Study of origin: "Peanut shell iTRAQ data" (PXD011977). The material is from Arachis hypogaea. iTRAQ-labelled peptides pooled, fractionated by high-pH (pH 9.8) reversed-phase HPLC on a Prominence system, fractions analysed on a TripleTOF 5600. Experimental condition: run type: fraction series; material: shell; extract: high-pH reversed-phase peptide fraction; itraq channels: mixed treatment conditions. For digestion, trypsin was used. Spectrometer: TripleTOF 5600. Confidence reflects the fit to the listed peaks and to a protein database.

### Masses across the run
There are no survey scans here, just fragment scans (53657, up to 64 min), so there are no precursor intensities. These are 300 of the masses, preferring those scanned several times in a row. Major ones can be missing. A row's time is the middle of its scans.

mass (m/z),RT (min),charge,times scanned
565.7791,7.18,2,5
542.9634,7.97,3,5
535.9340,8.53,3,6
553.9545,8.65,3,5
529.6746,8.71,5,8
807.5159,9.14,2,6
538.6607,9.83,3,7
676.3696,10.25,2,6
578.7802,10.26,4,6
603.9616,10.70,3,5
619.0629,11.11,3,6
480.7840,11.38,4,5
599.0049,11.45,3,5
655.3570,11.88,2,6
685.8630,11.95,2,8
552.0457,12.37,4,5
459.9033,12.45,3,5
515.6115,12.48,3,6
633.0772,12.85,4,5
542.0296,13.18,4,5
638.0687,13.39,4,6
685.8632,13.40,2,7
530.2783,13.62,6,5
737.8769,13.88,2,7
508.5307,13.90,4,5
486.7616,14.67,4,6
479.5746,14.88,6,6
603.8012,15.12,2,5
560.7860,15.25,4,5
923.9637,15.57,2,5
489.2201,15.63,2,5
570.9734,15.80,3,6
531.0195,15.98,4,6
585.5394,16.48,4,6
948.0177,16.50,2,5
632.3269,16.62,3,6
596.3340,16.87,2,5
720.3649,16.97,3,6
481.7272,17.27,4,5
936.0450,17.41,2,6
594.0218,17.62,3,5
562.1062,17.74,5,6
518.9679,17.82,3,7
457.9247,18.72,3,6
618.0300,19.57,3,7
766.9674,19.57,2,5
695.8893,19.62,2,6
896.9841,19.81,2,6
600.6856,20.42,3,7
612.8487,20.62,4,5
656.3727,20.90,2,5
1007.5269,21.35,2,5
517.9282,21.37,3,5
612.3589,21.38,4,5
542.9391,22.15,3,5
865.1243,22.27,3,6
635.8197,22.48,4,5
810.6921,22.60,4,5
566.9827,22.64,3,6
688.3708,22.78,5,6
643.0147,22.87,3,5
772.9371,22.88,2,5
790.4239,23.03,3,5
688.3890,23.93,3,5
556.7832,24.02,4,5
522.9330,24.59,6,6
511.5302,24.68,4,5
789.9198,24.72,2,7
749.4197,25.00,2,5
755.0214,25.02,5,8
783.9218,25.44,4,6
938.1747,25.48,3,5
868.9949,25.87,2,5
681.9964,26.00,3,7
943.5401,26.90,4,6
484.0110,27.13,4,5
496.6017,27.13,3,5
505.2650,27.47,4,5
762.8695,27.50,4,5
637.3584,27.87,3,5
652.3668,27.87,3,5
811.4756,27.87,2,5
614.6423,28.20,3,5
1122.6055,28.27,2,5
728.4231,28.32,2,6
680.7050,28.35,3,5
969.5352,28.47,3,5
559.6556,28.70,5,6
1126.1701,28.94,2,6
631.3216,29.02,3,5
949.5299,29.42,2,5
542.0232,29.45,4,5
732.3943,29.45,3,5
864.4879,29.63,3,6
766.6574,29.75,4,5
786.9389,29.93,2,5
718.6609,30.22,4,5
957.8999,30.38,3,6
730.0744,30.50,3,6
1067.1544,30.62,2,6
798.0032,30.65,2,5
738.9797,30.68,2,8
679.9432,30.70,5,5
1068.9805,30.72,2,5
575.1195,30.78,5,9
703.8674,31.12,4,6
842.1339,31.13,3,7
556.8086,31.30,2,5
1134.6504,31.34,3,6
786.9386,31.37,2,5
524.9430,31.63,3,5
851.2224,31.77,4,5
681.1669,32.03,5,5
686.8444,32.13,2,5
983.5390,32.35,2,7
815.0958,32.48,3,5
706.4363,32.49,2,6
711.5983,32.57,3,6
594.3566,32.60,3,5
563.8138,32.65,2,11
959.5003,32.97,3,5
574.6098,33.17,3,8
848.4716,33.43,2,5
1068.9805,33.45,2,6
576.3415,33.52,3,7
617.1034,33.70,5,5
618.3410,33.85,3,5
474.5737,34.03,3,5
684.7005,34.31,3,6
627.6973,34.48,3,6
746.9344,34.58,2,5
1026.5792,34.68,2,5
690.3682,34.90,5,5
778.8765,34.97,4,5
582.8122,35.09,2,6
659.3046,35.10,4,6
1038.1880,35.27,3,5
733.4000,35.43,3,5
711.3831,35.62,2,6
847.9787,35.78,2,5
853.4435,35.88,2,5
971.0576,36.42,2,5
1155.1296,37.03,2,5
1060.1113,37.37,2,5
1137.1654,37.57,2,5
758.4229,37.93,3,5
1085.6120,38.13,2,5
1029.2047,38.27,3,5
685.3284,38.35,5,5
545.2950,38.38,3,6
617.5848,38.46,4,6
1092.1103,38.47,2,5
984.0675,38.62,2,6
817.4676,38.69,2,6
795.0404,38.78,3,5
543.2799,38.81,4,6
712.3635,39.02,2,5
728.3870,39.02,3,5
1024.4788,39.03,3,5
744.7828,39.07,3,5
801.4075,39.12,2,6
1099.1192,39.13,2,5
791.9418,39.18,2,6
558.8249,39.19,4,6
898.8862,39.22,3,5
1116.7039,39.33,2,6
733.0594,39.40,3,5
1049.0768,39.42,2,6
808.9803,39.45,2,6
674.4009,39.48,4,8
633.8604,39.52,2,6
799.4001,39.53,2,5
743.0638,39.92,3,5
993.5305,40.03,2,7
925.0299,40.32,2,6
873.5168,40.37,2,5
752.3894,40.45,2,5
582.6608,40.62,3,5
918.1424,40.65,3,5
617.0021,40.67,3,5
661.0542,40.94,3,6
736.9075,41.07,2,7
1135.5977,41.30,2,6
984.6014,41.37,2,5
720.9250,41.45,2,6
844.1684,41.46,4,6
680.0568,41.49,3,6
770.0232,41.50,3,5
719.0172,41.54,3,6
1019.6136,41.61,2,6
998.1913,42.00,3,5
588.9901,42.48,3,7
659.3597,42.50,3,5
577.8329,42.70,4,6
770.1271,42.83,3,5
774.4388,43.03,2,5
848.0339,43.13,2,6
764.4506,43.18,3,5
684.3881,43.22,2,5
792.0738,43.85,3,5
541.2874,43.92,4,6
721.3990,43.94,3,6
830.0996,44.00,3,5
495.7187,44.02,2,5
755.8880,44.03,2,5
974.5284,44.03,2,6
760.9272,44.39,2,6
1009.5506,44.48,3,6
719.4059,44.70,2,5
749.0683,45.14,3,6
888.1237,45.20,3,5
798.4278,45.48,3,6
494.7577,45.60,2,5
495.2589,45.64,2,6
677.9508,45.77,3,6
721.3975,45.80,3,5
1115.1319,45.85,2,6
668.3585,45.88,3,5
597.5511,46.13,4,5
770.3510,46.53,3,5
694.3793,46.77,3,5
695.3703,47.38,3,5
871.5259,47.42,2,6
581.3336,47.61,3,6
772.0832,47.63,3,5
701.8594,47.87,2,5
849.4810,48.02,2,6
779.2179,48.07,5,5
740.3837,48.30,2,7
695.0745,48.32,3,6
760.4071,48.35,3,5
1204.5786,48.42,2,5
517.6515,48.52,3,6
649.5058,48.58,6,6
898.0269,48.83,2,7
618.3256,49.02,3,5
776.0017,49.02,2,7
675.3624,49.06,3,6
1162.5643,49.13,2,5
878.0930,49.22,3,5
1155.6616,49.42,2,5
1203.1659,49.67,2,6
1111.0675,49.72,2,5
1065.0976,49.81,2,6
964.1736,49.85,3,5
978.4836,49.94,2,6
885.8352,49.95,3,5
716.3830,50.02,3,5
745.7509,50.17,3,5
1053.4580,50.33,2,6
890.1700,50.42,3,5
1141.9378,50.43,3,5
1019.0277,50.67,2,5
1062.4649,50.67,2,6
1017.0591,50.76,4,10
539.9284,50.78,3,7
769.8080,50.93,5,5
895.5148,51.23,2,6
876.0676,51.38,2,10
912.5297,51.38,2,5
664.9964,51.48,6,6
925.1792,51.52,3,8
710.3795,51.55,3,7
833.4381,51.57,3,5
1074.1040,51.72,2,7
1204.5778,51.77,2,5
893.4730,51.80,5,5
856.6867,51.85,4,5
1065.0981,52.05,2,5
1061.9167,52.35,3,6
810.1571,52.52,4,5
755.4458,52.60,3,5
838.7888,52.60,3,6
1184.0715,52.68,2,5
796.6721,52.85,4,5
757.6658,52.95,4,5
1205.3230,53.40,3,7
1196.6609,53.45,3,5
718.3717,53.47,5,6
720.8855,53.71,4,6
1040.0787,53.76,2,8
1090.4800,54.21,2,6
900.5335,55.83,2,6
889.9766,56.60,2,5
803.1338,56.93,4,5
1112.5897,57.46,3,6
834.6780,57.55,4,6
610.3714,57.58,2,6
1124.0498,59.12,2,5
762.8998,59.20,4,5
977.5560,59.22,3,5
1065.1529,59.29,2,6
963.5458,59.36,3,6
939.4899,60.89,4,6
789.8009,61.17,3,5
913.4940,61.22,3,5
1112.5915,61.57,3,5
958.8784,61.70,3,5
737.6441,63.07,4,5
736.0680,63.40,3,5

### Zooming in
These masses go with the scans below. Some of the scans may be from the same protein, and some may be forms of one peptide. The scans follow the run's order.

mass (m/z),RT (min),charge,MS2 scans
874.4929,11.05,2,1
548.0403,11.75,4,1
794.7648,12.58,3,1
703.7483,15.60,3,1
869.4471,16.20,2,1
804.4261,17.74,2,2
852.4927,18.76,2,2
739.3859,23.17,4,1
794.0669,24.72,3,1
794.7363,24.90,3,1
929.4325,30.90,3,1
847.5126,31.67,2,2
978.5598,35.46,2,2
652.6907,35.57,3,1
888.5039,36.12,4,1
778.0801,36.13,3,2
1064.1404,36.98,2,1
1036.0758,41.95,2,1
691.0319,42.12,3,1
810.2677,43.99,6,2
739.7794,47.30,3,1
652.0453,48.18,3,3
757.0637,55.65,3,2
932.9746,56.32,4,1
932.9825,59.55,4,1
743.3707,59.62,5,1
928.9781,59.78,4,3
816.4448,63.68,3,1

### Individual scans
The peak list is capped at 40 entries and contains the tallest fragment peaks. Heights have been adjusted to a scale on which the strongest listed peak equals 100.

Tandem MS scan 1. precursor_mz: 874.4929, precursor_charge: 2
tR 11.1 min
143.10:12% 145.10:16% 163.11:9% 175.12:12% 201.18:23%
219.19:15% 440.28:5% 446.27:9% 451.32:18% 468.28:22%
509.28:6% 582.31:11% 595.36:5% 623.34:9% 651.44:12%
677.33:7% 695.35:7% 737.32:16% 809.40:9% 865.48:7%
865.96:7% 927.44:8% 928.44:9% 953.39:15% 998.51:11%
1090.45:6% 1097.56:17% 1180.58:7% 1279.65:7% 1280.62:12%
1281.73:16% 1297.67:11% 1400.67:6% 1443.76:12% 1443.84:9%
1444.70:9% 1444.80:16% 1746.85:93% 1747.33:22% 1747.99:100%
Peak identities: 1747.99: parent, 468.28: b(1), 451.32: y(1), 1097.56: b(7), 651.44: y(3), 1280.62: b(9)-17, 582.31: b(2), 1297.67: b(9), 927.44: b(5), 865.48: parent-18^2, 865.96: parent-17^2, 1180.58: b(8)-18, 1279.65: b(9)-18, 440.28: a(1)
Match: (+304.21)-YNTEDAVTVK(+304.21) - high, 99%

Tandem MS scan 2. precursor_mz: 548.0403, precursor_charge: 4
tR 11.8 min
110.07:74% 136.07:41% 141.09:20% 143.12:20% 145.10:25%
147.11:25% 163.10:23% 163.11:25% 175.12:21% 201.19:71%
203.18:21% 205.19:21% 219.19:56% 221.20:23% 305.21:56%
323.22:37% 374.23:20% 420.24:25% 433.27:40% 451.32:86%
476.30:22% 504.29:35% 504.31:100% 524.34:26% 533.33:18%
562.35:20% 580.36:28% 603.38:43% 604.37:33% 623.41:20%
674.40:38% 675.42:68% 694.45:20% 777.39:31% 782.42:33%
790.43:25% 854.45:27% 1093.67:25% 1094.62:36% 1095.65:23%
Peak identities: -
Match: no confident match

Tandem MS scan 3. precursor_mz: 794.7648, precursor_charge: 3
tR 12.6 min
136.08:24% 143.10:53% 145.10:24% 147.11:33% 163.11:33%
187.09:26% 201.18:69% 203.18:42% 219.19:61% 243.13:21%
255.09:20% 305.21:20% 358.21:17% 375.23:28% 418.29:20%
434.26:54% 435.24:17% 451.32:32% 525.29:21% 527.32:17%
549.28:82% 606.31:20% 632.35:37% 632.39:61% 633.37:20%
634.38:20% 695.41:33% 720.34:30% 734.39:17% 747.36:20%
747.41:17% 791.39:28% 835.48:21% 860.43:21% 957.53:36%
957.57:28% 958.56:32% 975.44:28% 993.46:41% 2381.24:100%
Peak identities: 549.28: b(2), 434.26: b(1), 993.46: b(7), 957.53: y(9), 695.41: y(10)^2, 720.34: b(4), 791.39: b(5), 375.23: y(3), 975.44: b(7)-18, 606.31: b(3), 747.41: y(7), 358.21: y(3)-17
Match: (+304.21)-EDGNASDK(+304.21)PIDSAVLSR - high, 99%

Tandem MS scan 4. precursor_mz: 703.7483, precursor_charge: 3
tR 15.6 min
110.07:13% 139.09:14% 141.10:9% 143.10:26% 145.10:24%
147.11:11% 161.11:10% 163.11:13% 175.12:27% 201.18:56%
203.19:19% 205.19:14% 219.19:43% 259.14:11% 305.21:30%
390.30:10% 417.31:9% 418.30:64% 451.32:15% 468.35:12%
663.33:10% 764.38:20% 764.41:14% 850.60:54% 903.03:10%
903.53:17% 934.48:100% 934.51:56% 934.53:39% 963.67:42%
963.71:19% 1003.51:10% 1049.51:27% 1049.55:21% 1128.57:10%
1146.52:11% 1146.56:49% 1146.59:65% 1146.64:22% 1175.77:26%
Peak identities: 1146.59: y(11), 418.30: b(1), 934.51: y(9), 850.60: b(2), 963.67: b(3), 305.21: cleaved tag, 175.12: y(1), 1049.51: y(10), 1175.77: b(5), 764.38: y(7), 259.14: y(2)-17, 1128.57: y(11)-18, 390.30: a(1), 663.33: y(6)
Match: (+304.21)-LK(+304.21)LPN(+0.98)GITTSAQTR - high, 99%

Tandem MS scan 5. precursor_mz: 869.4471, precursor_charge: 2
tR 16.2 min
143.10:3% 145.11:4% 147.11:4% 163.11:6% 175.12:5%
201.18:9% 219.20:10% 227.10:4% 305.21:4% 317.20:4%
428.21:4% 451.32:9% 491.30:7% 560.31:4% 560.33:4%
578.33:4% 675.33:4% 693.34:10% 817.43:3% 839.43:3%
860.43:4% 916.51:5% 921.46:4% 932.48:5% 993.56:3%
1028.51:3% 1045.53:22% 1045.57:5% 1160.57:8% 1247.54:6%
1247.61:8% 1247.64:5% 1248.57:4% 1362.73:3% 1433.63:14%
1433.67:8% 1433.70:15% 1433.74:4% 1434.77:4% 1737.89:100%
Peak identities: 1045.53: y(9), 693.34: b(3), 1160.57: y(10), 491.30: b(1), 175.12: y(1), 578.33: b(2), 560.31: y(5), 675.33: b(3)-18, 860.43: parent-18^2, 921.46: b(5), 817.43: y(7), 1028.51: y(9)-17
Match: (+304.21)-WSN(+0.98)EVQEAVQSR - high, 98%

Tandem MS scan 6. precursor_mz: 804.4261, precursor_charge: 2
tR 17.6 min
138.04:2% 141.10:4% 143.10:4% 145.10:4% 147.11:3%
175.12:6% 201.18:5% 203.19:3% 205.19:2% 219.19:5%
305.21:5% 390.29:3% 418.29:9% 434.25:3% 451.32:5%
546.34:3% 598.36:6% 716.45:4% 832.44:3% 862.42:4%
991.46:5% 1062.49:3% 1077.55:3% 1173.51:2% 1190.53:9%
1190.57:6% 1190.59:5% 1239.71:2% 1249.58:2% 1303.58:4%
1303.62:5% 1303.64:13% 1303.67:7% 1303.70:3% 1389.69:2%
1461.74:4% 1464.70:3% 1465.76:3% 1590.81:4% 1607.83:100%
Peak identities: 1607.83: parent, 1190.53: y(10), 418.29: b(1), 175.12: y(1), 305.21: cleaved tag, 991.46: y(8), 862.42: y(7), 546.34: b(2), 1062.49: y(9), 390.29: a(1), 1173.51: y(10)-17, 1249.58: b(8)
Match: (+304.21)-IQAEEMNELAR - fairly high, 90%

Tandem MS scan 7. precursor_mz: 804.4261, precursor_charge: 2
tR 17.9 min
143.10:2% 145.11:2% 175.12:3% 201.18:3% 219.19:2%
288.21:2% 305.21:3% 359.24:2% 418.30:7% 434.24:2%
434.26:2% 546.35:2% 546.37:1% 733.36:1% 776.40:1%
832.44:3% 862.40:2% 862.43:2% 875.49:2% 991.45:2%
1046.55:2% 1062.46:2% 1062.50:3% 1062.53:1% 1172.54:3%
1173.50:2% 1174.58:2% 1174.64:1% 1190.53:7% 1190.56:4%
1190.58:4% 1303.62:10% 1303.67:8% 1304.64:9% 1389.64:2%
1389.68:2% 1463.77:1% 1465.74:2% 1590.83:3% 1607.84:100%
Same precursor as scan 6 and at about the same time. Shared peaks include that scan's b(1), b(2), y(1), y(7), y(8), y(9) and y(10).
Peak identities: 1607.84: parent, 418.30: b(1), 1190.56: y(10), 1062.50: y(9), 175.12: y(1), 1172.54: y(10)-18, 1173.50: y(10)-17, 862.40: y(7), 546.35: b(2), 991.45: y(8), 875.49: b(5), 359.24: y(3), 733.36: y(6)
Match: (+304.21)-IQAEEMNELAR - high, 99%

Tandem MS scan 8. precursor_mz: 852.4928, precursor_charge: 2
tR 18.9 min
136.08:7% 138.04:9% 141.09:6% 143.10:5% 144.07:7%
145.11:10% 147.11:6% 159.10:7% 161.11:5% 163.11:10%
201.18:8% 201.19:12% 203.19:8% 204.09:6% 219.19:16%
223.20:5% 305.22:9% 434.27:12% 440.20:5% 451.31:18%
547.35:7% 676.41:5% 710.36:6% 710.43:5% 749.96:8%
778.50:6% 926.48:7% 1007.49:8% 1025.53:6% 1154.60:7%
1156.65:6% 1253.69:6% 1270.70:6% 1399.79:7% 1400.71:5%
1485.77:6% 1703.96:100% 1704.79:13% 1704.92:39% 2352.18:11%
Peak identities: 1703.96: parent, 451.31: y(1), 305.22: cleaved tag, 547.35: b(2), 1154.60: b(7), 136.08: immonium Y, 926.48: b(5), 1270.70: y(8), 778.50: y(4), 1025.53: b(6), 1253.69: y(8)-17
Match: (+304.21)-ELYSEVEVK(+304.21) - high, 99%

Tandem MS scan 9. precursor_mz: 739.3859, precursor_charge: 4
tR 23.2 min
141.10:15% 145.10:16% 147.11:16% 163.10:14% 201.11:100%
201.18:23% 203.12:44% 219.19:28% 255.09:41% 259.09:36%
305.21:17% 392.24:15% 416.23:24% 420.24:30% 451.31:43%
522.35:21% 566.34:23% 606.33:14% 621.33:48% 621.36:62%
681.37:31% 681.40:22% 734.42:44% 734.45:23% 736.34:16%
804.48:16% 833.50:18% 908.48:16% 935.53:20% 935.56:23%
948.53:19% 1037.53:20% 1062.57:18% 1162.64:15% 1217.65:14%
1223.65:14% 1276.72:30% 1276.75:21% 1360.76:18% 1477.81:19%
Peak identities: 621.36: b(3), 734.42: b(4), 451.31: y(1), 681.37: y(3), 566.34: y(2), 1037.53: y(6), 948.53: b(6), 833.50: b(5), 1062.57: b(7), 305.21: cleaved tag, 392.24: b(1), 1223.65: y(8)
Match: (+304.21)-STQIVDNVVQGSQASVENIDDK(+304.21) - high, 99%

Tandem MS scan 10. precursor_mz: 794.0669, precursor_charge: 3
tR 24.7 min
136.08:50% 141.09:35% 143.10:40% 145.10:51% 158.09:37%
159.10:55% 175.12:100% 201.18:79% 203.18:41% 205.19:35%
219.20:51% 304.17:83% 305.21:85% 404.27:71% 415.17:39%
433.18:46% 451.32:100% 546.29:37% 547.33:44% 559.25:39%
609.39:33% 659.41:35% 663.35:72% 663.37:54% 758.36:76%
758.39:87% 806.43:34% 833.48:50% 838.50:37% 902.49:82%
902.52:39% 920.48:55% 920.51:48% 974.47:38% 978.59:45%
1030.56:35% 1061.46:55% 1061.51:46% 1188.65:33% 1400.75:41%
Peak identities: 175.12: y(1), 305.21: cleaved tag, 902.49: b(7)-18, 758.36: y(6), 663.35: b(4), 404.27: b(1), 1061.46: y(9), 833.48: b(6), 920.51: b(7), 158.09: y(1)-17
Match: (+304.21)-VGSDLGSISGAASSEPLEDER - fairly high, 90%

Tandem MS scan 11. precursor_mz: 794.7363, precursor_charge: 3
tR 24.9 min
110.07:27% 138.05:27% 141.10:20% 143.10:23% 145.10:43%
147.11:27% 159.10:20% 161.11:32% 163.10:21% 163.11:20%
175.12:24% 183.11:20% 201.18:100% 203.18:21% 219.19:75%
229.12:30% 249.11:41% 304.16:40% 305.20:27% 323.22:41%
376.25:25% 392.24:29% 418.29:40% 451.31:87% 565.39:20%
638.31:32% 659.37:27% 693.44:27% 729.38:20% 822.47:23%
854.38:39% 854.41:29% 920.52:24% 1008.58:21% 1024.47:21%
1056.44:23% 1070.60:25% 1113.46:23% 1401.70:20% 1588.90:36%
Peak identities: 451.31: y(1), 854.38: b(5), 638.31: b(3), 392.24: b(1), 693.44: y(3), 1070.60: y(6), 822.47: y(4)
Match: (+304.21)-SMDTDNSGTVTFEELK(+304.21) - fairly high, 90%

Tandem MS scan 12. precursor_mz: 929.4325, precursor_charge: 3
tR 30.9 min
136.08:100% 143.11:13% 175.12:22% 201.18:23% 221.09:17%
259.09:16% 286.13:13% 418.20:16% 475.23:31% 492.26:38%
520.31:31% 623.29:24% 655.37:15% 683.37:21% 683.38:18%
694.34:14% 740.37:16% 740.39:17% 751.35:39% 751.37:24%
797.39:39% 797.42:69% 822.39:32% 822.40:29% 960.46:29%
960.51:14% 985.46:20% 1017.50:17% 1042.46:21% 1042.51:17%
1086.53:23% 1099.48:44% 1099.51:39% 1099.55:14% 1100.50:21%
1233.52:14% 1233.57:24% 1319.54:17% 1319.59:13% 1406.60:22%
Peak identities: 136.08: immonium Y, 797.42: b(6), 751.35: y(7), 1099.51: y(11), 492.26: y(4), 822.39: y(8), 475.23: y(4)-17, 520.31: b(3), 960.46: b(7), 1233.57: b(10), 623.29: y(5), 1086.53: b(9)-18, 175.12: y(1), 1406.60: y(14), 683.37: b(4), 985.46: y(9), 740.39: b(5), 221.09: internal-YG, 1017.50: b(8), 418.20: y(3)-17, 655.37: a(4), 694.34: y(6), 1319.59: y(13)
Match: (+304.21)-SGAYGGYGSEFSGYGGYAGAMGPYR - high, 99%

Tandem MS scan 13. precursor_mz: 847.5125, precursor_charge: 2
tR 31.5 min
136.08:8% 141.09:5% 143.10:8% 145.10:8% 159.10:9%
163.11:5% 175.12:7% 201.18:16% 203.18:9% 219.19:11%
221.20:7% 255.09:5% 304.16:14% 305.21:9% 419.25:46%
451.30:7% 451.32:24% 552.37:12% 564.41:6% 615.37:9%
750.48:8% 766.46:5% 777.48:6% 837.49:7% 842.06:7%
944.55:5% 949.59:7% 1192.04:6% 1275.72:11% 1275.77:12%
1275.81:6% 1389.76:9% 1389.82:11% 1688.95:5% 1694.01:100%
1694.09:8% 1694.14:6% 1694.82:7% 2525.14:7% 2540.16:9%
Peak identities: 419.25: b(1), 451.32: y(1), 1275.77: y(8), 615.37: b(3), 750.48: y(3), 564.41: y(2), 944.55: b(6)
Match: (+304.21)-NPVLESWIK(+304.21) - high, 99%

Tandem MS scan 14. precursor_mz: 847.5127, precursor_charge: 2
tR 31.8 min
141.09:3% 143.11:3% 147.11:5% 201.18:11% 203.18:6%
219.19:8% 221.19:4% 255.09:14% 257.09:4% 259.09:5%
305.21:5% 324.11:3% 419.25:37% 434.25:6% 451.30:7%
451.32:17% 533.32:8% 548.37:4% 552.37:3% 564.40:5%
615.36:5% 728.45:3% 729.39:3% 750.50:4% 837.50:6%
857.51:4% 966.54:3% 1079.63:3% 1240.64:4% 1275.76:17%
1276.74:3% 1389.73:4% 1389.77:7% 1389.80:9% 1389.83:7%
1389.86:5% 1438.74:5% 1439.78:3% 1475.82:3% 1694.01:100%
Same precursor as scan 13 and at about the same time. Shared peaks include scan 13's b(1), y(1), y(2) and y(8).
Peak identities: 1694.01: parent, 419.25: b(1), 451.32: y(1), 1275.76: y(8), 837.50: y(4), 305.21: cleaved tag, 564.40: y(2), 857.51: b(5), 728.45: b(4), 966.54: y(5), 1079.63: y(6)
Match: (+304.21)-NPVLESWIK(+304.21) - high, 99%

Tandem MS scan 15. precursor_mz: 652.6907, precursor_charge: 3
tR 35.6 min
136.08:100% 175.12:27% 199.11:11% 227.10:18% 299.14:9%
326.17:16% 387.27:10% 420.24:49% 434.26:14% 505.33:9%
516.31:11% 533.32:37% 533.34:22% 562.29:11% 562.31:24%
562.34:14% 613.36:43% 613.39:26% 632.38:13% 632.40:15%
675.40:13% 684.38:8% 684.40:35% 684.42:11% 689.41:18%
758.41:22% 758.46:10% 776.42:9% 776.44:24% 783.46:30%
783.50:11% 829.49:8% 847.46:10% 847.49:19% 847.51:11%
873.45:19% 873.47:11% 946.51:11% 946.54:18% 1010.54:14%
Peak identities: 136.08: immonium Y, 420.24: b(1), 613.36: y(5), 533.32: b(2), 684.40: y(6), 783.46: y(7), 175.12: y(1), 776.44: b(5), 847.49: b(6), 689.41: b(4), 227.10: internal-PE, 946.54: y(8), 326.17: internal-PEV, 632.40: b(3), 1010.54: b(7), 199.11: internal-PE-28, 516.31: y(4), 387.27: y(3), 505.33: a(2), 829.49: b(6)-18
Match: (+304.21)-DLVGSAYYVAPEVLR - medium, 65%; alternatively (+304.21)-DIVGSAYYVAPEVLR - very low, 30%
Mass alone cannot separate the I and L versions.

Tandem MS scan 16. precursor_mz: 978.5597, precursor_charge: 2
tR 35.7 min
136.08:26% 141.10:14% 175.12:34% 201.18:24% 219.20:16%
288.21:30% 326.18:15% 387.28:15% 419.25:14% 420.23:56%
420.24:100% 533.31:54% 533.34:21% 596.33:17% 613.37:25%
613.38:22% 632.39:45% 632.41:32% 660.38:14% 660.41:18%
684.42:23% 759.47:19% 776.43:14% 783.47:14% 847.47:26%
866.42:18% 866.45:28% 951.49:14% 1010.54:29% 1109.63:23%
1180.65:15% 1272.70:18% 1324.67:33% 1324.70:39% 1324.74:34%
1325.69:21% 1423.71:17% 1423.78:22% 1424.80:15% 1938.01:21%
Peak identities: 420.24: b(1), 533.31: b(2), 632.39: b(3), 1324.70: y(12), 175.12: y(1), 288.21: y(2), 1010.54: b(7), 136.08: immonium Y, 847.47: b(6), 613.37: y(5), 1423.78: y(13), 1325.69: b(10)-18, 1272.70: b(9), 596.33: y(5)-17, 1180.65: y(10), 387.28: y(3), 776.43: b(5), 783.47: y(7)
Match: (+304.21)-DLVGSAYYVAPEVLR - medium, 65%; alternatively (+304.21)-DIVGSAYYVAPEVLR - very low, 30%
Mass alone cannot separate the I and L versions.

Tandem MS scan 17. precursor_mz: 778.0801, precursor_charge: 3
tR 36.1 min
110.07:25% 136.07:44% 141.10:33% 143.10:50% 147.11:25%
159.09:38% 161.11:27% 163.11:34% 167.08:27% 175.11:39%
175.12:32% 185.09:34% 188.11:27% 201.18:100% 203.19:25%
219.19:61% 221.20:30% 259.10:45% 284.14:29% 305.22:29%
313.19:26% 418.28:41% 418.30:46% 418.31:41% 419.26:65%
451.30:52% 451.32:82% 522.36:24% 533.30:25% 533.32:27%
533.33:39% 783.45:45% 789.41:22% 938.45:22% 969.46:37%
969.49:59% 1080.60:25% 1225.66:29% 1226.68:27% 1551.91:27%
Peak identities: 451.32: y(1), 969.49: b(6), 418.30: b(1), 783.45: y(5), 159.09: immonium W, 305.22: cleaved tag, 533.32: b(2), 1080.60: y(8), 522.36: y(2)
Match: (+304.21)-IDFSSDPWPSISSSAK(+304.21) - fairly high, 90%

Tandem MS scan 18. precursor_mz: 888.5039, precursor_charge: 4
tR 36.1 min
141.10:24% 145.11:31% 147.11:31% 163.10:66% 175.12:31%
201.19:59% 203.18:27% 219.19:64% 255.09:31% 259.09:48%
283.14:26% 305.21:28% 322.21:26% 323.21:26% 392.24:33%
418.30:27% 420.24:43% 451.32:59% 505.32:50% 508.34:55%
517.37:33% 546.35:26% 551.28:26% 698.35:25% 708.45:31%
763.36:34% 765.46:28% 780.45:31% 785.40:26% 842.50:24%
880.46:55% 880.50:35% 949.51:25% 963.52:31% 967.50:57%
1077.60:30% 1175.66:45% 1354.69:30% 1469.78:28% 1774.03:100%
Peak identities: 451.32: y(1), 967.50: b(6), 880.46: b(5), 508.34: y(2), 505.32: b(2), 392.24: b(1), 780.45: internal-AFEK(+304.21), 708.45: y(4), 949.51: b(6)-18
Match: (+304.21)-SLPYDSPGQTFVAFEK(+304.21)PEGLATVGK(+304.21) - fairly high, 90%

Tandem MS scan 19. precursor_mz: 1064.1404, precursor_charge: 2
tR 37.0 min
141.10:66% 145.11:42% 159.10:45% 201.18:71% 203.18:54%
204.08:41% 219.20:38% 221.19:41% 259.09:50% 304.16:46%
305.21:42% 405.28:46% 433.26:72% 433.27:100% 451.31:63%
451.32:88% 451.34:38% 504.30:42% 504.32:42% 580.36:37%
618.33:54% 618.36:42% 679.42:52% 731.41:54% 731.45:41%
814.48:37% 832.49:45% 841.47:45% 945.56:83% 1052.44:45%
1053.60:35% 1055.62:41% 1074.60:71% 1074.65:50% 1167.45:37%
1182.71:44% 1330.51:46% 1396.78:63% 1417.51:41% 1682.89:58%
Peak identities: 433.27: b(1), 451.32: y(1), 945.56: b(6), 1074.60: b(7), 1396.78: y(9), 679.42: y(3), 405.28: a(1), 832.49: b(5), 618.36: b(3), 305.21: cleaved tag, 504.30: b(2), 731.45: b(4), 1055.62: parent-17^2, 814.48: b(5)-18, 580.36: y(2)
Match: (+304.21)-QANITIELFNVEK(+304.21) - high, 99%

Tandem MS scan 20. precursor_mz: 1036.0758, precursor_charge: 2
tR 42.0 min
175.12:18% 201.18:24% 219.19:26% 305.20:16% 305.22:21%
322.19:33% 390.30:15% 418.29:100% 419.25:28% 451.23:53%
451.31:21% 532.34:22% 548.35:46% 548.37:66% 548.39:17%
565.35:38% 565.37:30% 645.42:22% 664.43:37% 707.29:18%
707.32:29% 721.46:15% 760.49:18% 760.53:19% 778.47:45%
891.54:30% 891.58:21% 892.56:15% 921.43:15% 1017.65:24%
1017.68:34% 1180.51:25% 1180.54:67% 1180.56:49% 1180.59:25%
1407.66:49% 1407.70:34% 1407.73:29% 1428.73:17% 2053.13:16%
Peak identities: 418.29: b(1), 451.23: y(3), 1407.66: y(13), 1180.56: y(10), 778.47: b(5), 664.43: b(3), 322.19: y(2), 891.54: b(6), 565.37: b(2), 175.12: y(1), 721.46: b(4), 390.30: a(1)
Match: (+304.21)-IFVGGIPSTVTEDEFR - high, 99%

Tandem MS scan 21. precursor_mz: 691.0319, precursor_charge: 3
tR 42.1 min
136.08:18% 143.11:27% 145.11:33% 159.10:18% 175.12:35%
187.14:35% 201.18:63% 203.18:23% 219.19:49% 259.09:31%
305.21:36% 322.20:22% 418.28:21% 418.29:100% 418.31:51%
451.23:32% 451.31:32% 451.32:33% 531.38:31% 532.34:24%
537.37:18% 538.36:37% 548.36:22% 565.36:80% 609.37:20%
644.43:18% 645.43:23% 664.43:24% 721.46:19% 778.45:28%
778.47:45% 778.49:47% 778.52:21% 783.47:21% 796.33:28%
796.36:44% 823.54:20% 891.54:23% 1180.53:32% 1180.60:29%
Same neutral mass as scan 20, in a different charge state and at about the same time. Shared peaks include that scan's b(2), b(3), b(4), b(5), b(6), y(1), y(3) and y(10).
Peak identities: 418.29: b(1), 565.36: b(2), 778.47: b(5), 796.36: y(6), 305.21: cleaved tag, 175.12: y(1), 451.23: y(3), 1180.53: y(10), 664.43: b(3), 891.54: b(6), 721.46: b(4), 537.37: a(2)
Match: (+304.21)-IFVGGIPSTVTEDEFR - high, 99%

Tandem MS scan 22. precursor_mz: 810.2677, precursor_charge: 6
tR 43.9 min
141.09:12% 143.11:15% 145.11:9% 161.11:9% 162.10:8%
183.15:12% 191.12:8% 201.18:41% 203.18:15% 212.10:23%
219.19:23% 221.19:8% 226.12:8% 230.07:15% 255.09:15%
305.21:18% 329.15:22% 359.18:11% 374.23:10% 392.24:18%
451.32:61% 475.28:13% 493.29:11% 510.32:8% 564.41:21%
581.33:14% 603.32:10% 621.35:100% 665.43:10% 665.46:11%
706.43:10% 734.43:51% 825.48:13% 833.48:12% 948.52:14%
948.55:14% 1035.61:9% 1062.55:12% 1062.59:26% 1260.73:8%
Against scan 9, the neutral mass is about 1902.05 Da heavier. Recurring here: scan 9's b(1), b(3), b(4), b(6), b(7) and y(1).
Peak identities: 621.35: b(3), 451.32: y(1), 734.43: b(4), 1062.59: b(7), 212.10: internal-PN, 329.15: internal-VDN, 564.41: y(2), 392.24: b(1), 305.21: cleaved tag, 948.52: b(6), 475.28: b(2)-18, 825.48: y(4), 493.29: b(2), 1035.61: y(6), 1260.73: b(9)
Match: (+304.21)-STQIVDNVVQGSQASVENIDDK(+304.21)TPQPNFNSPLC(+57.02)TLK(+304.21) - fairly high, 90%

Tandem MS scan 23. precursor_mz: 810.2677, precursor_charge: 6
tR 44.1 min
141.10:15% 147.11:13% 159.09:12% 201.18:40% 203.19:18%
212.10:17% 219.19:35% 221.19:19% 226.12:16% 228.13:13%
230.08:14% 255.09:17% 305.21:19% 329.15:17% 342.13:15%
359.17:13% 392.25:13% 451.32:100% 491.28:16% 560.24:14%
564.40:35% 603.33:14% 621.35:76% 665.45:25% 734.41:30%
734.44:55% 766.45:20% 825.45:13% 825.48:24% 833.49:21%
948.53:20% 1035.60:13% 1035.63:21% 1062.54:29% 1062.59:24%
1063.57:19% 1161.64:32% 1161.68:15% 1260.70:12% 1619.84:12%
The same precursor as scan 22 and at about the same time. The peaks in common include that scan's b(3), b(4), b(6), b(7), y(1), y(2), y(4) and y(6).
Peak identities: 451.32: y(1), 621.35: b(3), 734.44: b(4), 564.40: y(2), 1161.64: b(8), 665.45: y(3), 825.48: y(4), 1062.59: b(7), 1035.63: y(6), 833.49: b(5), 948.53: b(6), 212.10: internal-PN, 226.12: internal-PQ, 230.08: internal-DN, 603.33: b(3)-18, 392.25: b(1), 359.17: internal-PNF, 228.13: internal-VQ, 1260.70: b(9)
Match: (+304.21)-STQIVDNVVQGSQASVENIDDK(+304.21)TPQPNFNSPLC(+57.02)TLK(+304.21) - fairly high, 90%

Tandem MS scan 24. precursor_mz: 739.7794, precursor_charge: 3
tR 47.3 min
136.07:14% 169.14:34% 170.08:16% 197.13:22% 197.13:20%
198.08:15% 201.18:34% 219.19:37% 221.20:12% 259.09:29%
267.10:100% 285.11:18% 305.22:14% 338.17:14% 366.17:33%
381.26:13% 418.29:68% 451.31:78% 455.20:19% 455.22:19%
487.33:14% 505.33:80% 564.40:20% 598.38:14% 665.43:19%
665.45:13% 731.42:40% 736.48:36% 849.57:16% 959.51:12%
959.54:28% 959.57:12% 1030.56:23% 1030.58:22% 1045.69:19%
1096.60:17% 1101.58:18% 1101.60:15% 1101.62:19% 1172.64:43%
Peak identities: 505.33: b(2), 451.31: y(1), 418.29: b(1), 1172.64: b(9), 731.42: b(4), 736.48: y(4), 959.54: b(6), 1030.58: b(7), 564.40: y(2), 1045.69: y(7), 849.57: y(5), 1101.60: b(8), 665.45: y(3)
Match: (+304.21)-LSPELDAAAPVLATLK(+304.21) - high, 99%

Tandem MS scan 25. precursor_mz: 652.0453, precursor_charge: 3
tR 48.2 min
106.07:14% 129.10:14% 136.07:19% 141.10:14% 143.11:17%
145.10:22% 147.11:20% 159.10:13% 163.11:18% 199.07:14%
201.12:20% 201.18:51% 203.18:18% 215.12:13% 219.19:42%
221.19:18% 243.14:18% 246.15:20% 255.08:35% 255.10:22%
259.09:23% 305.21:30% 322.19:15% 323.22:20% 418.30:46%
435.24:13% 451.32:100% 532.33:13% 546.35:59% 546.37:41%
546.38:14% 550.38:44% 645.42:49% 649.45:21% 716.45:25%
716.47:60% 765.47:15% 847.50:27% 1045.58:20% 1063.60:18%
Peak identities: 451.32: y(1), 716.47: b(4), 546.35: b(2), 645.42: b(3), 418.30: b(1), 550.38: y(2), 305.21: cleaved tag, 847.50: b(5), 649.45: y(3), 1045.58: b(7)-18
Match: (+304.21)-LQVAMESLEVVK(+304.21) - high, 99%

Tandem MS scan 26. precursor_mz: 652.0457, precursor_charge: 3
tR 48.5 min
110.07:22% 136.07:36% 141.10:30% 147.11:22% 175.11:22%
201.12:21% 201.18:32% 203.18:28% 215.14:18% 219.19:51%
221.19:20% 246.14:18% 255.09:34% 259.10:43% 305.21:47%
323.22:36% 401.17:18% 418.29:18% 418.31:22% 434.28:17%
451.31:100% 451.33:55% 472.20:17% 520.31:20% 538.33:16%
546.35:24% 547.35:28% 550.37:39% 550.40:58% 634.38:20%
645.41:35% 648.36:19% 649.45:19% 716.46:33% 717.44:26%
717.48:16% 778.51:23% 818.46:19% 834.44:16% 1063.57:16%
The same precursor as scan 25 and at about the same time. Shared peaks include scan 25's b(2), b(3), b(4), y(1), y(2) and y(3).
Peak identities: 451.31: y(1), 550.40: y(2), 645.41: b(3), 716.46: b(4), 546.35: b(2), 778.51: y(4), 649.45: y(3), 418.29: b(1), 1063.57: b(7)
Match: (+304.21)-LQVAMESLEVVK(+304.21) - high, 99%

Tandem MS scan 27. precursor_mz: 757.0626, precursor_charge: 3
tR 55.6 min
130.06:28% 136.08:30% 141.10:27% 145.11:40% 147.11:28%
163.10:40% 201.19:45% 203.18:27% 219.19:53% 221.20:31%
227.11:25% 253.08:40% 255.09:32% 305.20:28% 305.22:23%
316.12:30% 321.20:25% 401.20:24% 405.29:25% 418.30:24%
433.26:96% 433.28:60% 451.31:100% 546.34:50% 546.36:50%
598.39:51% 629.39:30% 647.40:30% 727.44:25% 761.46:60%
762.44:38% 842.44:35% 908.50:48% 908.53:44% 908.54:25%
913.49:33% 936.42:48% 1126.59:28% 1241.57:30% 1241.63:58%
Peak identities: 451.31: y(1), 433.26: b(1), 761.46: b(4), 1241.63: b(8), 598.39: y(2), 546.36: b(2), 908.50: b(5), 842.44: y(4), 913.49: y(5), 647.40: b(3), 629.39: b(3)-18, 1126.59: b(7), 727.44: y(3)
Match: (+304.21)-QITNFMSDIADEFK(+304.21) via the M+2 peak - high, 99%

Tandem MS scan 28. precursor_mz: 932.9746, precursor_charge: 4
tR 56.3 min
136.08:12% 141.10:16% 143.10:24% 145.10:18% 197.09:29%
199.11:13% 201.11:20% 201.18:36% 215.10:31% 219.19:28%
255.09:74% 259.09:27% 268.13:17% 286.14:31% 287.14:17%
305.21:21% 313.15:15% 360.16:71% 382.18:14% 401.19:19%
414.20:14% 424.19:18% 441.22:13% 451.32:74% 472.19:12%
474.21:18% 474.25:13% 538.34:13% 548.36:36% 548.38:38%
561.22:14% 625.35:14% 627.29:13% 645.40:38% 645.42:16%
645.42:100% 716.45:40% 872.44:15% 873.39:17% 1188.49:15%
Peak identities: 645.42: y(3), 451.32: y(1), 360.16: internal-PFD, 716.45: y(4), 548.38: y(2), 215.10: b(2), 286.14: b(3), 197.09: b(2)-18, 268.13: b(3)-18, 313.15: internal-PSQ, 382.18: b(4)-18, 627.29: b(6)-17
Match: (+42.01)-ATANPFDLLGDDAEDPSQQLAAAEAM(+15.99)AAAVAPPK(+304.21) - low, 60%; alternatively something unlisted - low, 40%

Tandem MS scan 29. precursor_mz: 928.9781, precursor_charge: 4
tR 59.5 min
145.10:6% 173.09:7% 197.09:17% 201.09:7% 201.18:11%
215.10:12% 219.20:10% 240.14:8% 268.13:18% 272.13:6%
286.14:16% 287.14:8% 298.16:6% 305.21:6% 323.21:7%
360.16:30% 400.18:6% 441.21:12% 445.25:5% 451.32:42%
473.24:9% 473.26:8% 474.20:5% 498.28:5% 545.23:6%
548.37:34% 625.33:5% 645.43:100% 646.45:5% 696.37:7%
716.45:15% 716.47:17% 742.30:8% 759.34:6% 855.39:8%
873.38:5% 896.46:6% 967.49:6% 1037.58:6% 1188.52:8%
Peak identities: 645.43: y(3), 451.32: y(1), 548.37: y(2), 268.13: b(3)-18, 197.09: b(2)-18, 286.14: b(3), 716.45: y(4), 215.10: b(2), 441.21: internal-PSQQ, 473.24: internal-PFDL, 742.30: b(7)-17, 855.39: b(8)-17, 323.21: y(3)^2, 173.09: internal-TA, 201.09: internal-AE, 272.13: internal-AAE, 400.18: b(4), 759.34: b(7), 967.49: b(9)-18, 625.33: internal-PSQQLA, 474.20: internal-NPFD
Match: (+42.01)-ATANPFDLLGDDAEDPSQQLAAAEAMAAAVAPPK(+304.21) - low, 60%; alternatively something unlisted - low, 40%

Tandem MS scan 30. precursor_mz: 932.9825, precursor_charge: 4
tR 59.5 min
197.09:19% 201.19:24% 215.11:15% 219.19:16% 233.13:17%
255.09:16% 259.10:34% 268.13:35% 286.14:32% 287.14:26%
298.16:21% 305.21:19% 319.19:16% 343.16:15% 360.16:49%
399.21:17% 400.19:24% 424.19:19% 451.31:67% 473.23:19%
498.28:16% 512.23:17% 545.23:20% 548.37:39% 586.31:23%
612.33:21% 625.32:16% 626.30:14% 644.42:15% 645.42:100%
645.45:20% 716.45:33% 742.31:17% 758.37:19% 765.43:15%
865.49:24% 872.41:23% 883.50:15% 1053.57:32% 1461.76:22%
Peak identities: 645.42: y(3), 451.31: y(1), 548.37: y(2), 268.13: b(3)-18, 716.45: y(4), 286.14: b(3), 287.14: internal-TAN, 400.19: b(4), 872.41: b(8), 197.09: b(2)-18, 305.21: cleaved tag, 742.31: b(7)-17, 215.11: b(2), 626.30: b(6)-18
Match: (+42.01)-ATANPFDLLGDDAEDPSQQLAAAEAM(+15.99)AAAVAPPK(+304.21) - low, 60%; alternatively something unlisted - low, 40%

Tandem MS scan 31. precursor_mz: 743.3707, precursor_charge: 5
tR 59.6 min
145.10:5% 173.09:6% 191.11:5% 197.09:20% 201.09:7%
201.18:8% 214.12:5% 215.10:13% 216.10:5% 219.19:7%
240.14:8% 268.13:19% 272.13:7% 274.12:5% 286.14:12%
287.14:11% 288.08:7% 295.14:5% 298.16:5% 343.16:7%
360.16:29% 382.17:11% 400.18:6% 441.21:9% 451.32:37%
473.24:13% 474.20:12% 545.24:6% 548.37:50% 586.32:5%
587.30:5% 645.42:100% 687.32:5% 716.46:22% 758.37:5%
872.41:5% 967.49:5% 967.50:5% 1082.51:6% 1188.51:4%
Peak identities: 645.42: y(3), 548.37: y(2), 451.32: y(1), 716.46: y(4), 197.09: b(2)-18, 268.13: b(3)-18, 215.10: b(2), 286.14: b(3), 287.14: internal-TAN, 382.17: b(4)-18, 441.21: internal-PSQQ, 201.09: internal-AE, 288.08: internal-GDD, 343.16: internal-AAAE, 173.09: internal-TA, 400.18: b(4), 872.41: b(8), 586.32: internal-PFDLL, 967.49: b(9)-18
Match: (+42.01)-ATANPFDLLGDDAEDPSQQLAAAEAMAAAVAPPK(+304.21) - low, 60%; alternatively something unlisted - low, 40%

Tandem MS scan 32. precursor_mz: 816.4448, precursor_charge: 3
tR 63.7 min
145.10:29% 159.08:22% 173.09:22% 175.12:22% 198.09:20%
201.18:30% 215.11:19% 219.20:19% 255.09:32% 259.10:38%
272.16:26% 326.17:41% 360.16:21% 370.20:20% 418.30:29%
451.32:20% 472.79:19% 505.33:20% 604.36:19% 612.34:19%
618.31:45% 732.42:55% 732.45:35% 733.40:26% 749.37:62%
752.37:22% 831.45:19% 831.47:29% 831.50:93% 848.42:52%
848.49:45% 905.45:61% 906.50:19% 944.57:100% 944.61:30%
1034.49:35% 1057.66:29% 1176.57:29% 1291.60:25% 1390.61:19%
Peak identities: 944.57: b(7), 831.50: b(6), 749.37: y(6), 905.45: y(8), 732.42: b(5), 848.42: y(7), 618.31: y(5), 1034.49: y(9), 418.30: b(1), 1057.66: b(8), 1176.57: y(11), 1291.60: y(12), 175.12: y(1), 752.37: y(14)^2, 604.36: b(3)
Match: (+304.21)-LADGAVLIVDAAEGVMVNTER - high, 99%

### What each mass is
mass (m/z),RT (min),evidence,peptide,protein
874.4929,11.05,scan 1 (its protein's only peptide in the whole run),(+304.21)-YNTEDAVTVK(+304.21),Dienelactone hydrolase domain-containing protein (A0A445AXB2) (rests on one peptide)
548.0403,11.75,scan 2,unlabelled,-
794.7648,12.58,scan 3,(+304.21)-EDGNASDK(+304.21)PIDSAVLSR,a variant or close relative of non-specific serine/threonine protein kinase (A0A445D743)
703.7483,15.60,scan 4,(+304.21)-LK(+304.21)LPN(+0.98)GITTSAQTR,"Ferredoxin--nitrite reductase, chloroplastic (A0A445B721)"
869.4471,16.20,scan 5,(+304.21)-WSN(+0.98)EVQEAVQSR,Coatomer subunit gamma (A0A445E3K4)
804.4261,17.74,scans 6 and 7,(+304.21)-IQAEEMNELAR,"Ferredoxin--nitrite reductase, chloroplastic (A0A445B721)"
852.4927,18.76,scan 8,(+304.21)-ELYSEVEVK(+304.21),SNU114 homolog (A0A445EN56)
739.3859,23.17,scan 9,(+304.21)-STQIVDNVVQGSQASVENIDDK(+304.21),Protein SIEVE ELEMENT OCCLUSION B (A0A6B9V9X0)
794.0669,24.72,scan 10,(+304.21)-VGSDLGSISGAASSEPLEDER,RCK N-terminal domain-containing protein (A0A445ABC6)
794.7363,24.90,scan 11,(+304.21)-SMDTDNSGTVTFEELK(+304.21),non-specific serine/threonine protein kinase (A0A445D743)
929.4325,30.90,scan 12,(+304.21)-SGAYGGYGSEFSGYGGYAGAMGPYR,RRM domain-containing protein (A0A444YZC7)
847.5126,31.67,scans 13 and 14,(+304.21)-NPVLESWIK(+304.21),Protein SIEVE ELEMENT OCCLUSION B (A0A6B9V9X0)
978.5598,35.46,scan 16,(+304.21)-DLVGSAYYVAPEVLR (I or L uncertain),non-specific serine/threonine protein kinase (A0A445D743)
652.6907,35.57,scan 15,(+304.21)-DLVGSAYYVAPEVLR (I or L uncertain),non-specific serine/threonine protein kinase (A0A445D743)
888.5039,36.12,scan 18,(+304.21)-SLPYDSPGQTFVAFEK(+304.21)PEGLATVGK(+304.21),Coatomer subunit gamma (A0A445E3K4)
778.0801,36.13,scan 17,(+304.21)-IDFSSDPWPSISSSAK(+304.21),non-specific serine/threonine protein kinase (A0A445D743)
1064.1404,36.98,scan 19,(+304.21)-QANITIELFNVEK(+304.21),Protein SIEVE ELEMENT OCCLUSION B (A0A6B9V9X0)
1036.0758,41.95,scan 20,(+304.21)-IFVGGIPSTVTEDEFR,RRM domain-containing protein (A0A444YZC7)
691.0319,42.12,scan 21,(+304.21)-IFVGGIPSTVTEDEFR,RRM domain-containing protein (A0A444YZC7)
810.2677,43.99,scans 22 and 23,(+304.21)-STQIVDNVVQGSQASVENIDDK(+304.21)TPQPNFNSPLC(+57.02)TLK(+304.21),Protein SIEVE ELEMENT OCCLUSION B (A0A6B9V9X0)
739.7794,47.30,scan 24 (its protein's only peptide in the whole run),(+304.21)-LSPELDAAAPVLATLK(+304.21),Thioredoxin domain-containing protein (A0A445APB3) (rests on one peptide)
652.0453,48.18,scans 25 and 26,(+304.21)-LQVAMESLEVVK(+304.21),RCK N-terminal domain-containing protein (A0A445ABC6)
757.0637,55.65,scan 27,(+304.21)-QITNFMSDIADEFK(+304.21) via the M+2 peak,Coatomer subunit gamma (A0A445E3K4)
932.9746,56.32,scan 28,(+42.01)-ATANPFDLLGDDAEDPSQQLAAAEAM(+15.99)AAAVAPPK(+304.21) (uncertain),"Hyaluronan/mRNA-binding protein domain-containing protein (A0A445BNJ1), if the peptide is right"
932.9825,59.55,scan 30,(+42.01)-ATANPFDLLGDDAEDPSQQLAAAEAM(+15.99)AAAVAPPK(+304.21) (uncertain),"Hyaluronan/mRNA-binding protein domain-containing protein (A0A445BNJ1), if the peptide is right"
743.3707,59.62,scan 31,(+42.01)-ATANPFDLLGDDAEDPSQQLAAAEAMAAAVAPPK(+304.21) (uncertain),"Hyaluronan/mRNA-binding protein domain-containing protein (A0A445BNJ1), if the peptide is right"
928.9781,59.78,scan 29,(+42.01)-ATANPFDLLGDDAEDPSQQLAAAEAMAAAVAPPK(+304.21) (uncertain),"Hyaluronan/mRNA-binding protein domain-containing protein (A0A445BNJ1), if the peptide is right"
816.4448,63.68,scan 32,(+304.21)-LADGAVLIVDAAEGVMVNTER,SNU114 homolog (A0A445EN56)

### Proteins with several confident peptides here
- Scans 3, 11, 15, 16 and 17: 4 peptides of non-specific serine/threonine protein kinase (Ahy_A05g024677, A0A445D743) or of its close relatives.
- Scans 4, 6 and 7: 2 peptides of Ferredoxin--nitrite reductase, chloroplastic (Ahy_A10g049385, A0A445B721). These scans cover residues 141-154 and 407-417 of its 594 residues.
- Scans 5, 18 and 27: 3 peptides of Coatomer subunit gamma (Ahy_A03g016545, A0A445E3K4). These scans cover residues 179-190, 368-381 and 1589-1613 of its 1768 residues.
- Scans 8 and 32: 2 peptides of SNU114 homolog (Ahy_A01g001309, A0A445EN56). These scans cover residues 242-262 and 670-678 of its 997 residues.
- Scans 9, 13, 14, 19, 22 and 23: 4 peptides of Protein SIEVE ELEMENT OCCLUSION B (DS421_19g660000, A0A6B9V9X0). These scans cover residues 59-94, 472-480 and 514-526 of its 671 residues.
- Scans 10, 25 and 26: 2 peptides of RCK N-terminal domain-containing protein (Ahy_B02g057238, A0A445ABC6). These scans cover residues 122-142 and 239-250 of its 1211 residues.
- Scans 12, 20 and 21: 2 peptides of RRM domain-containing protein (Ahy_B05g074493, A0A444YZC7). These scans cover residues 2364-2379 and 2490-2514 of its 2781 residues.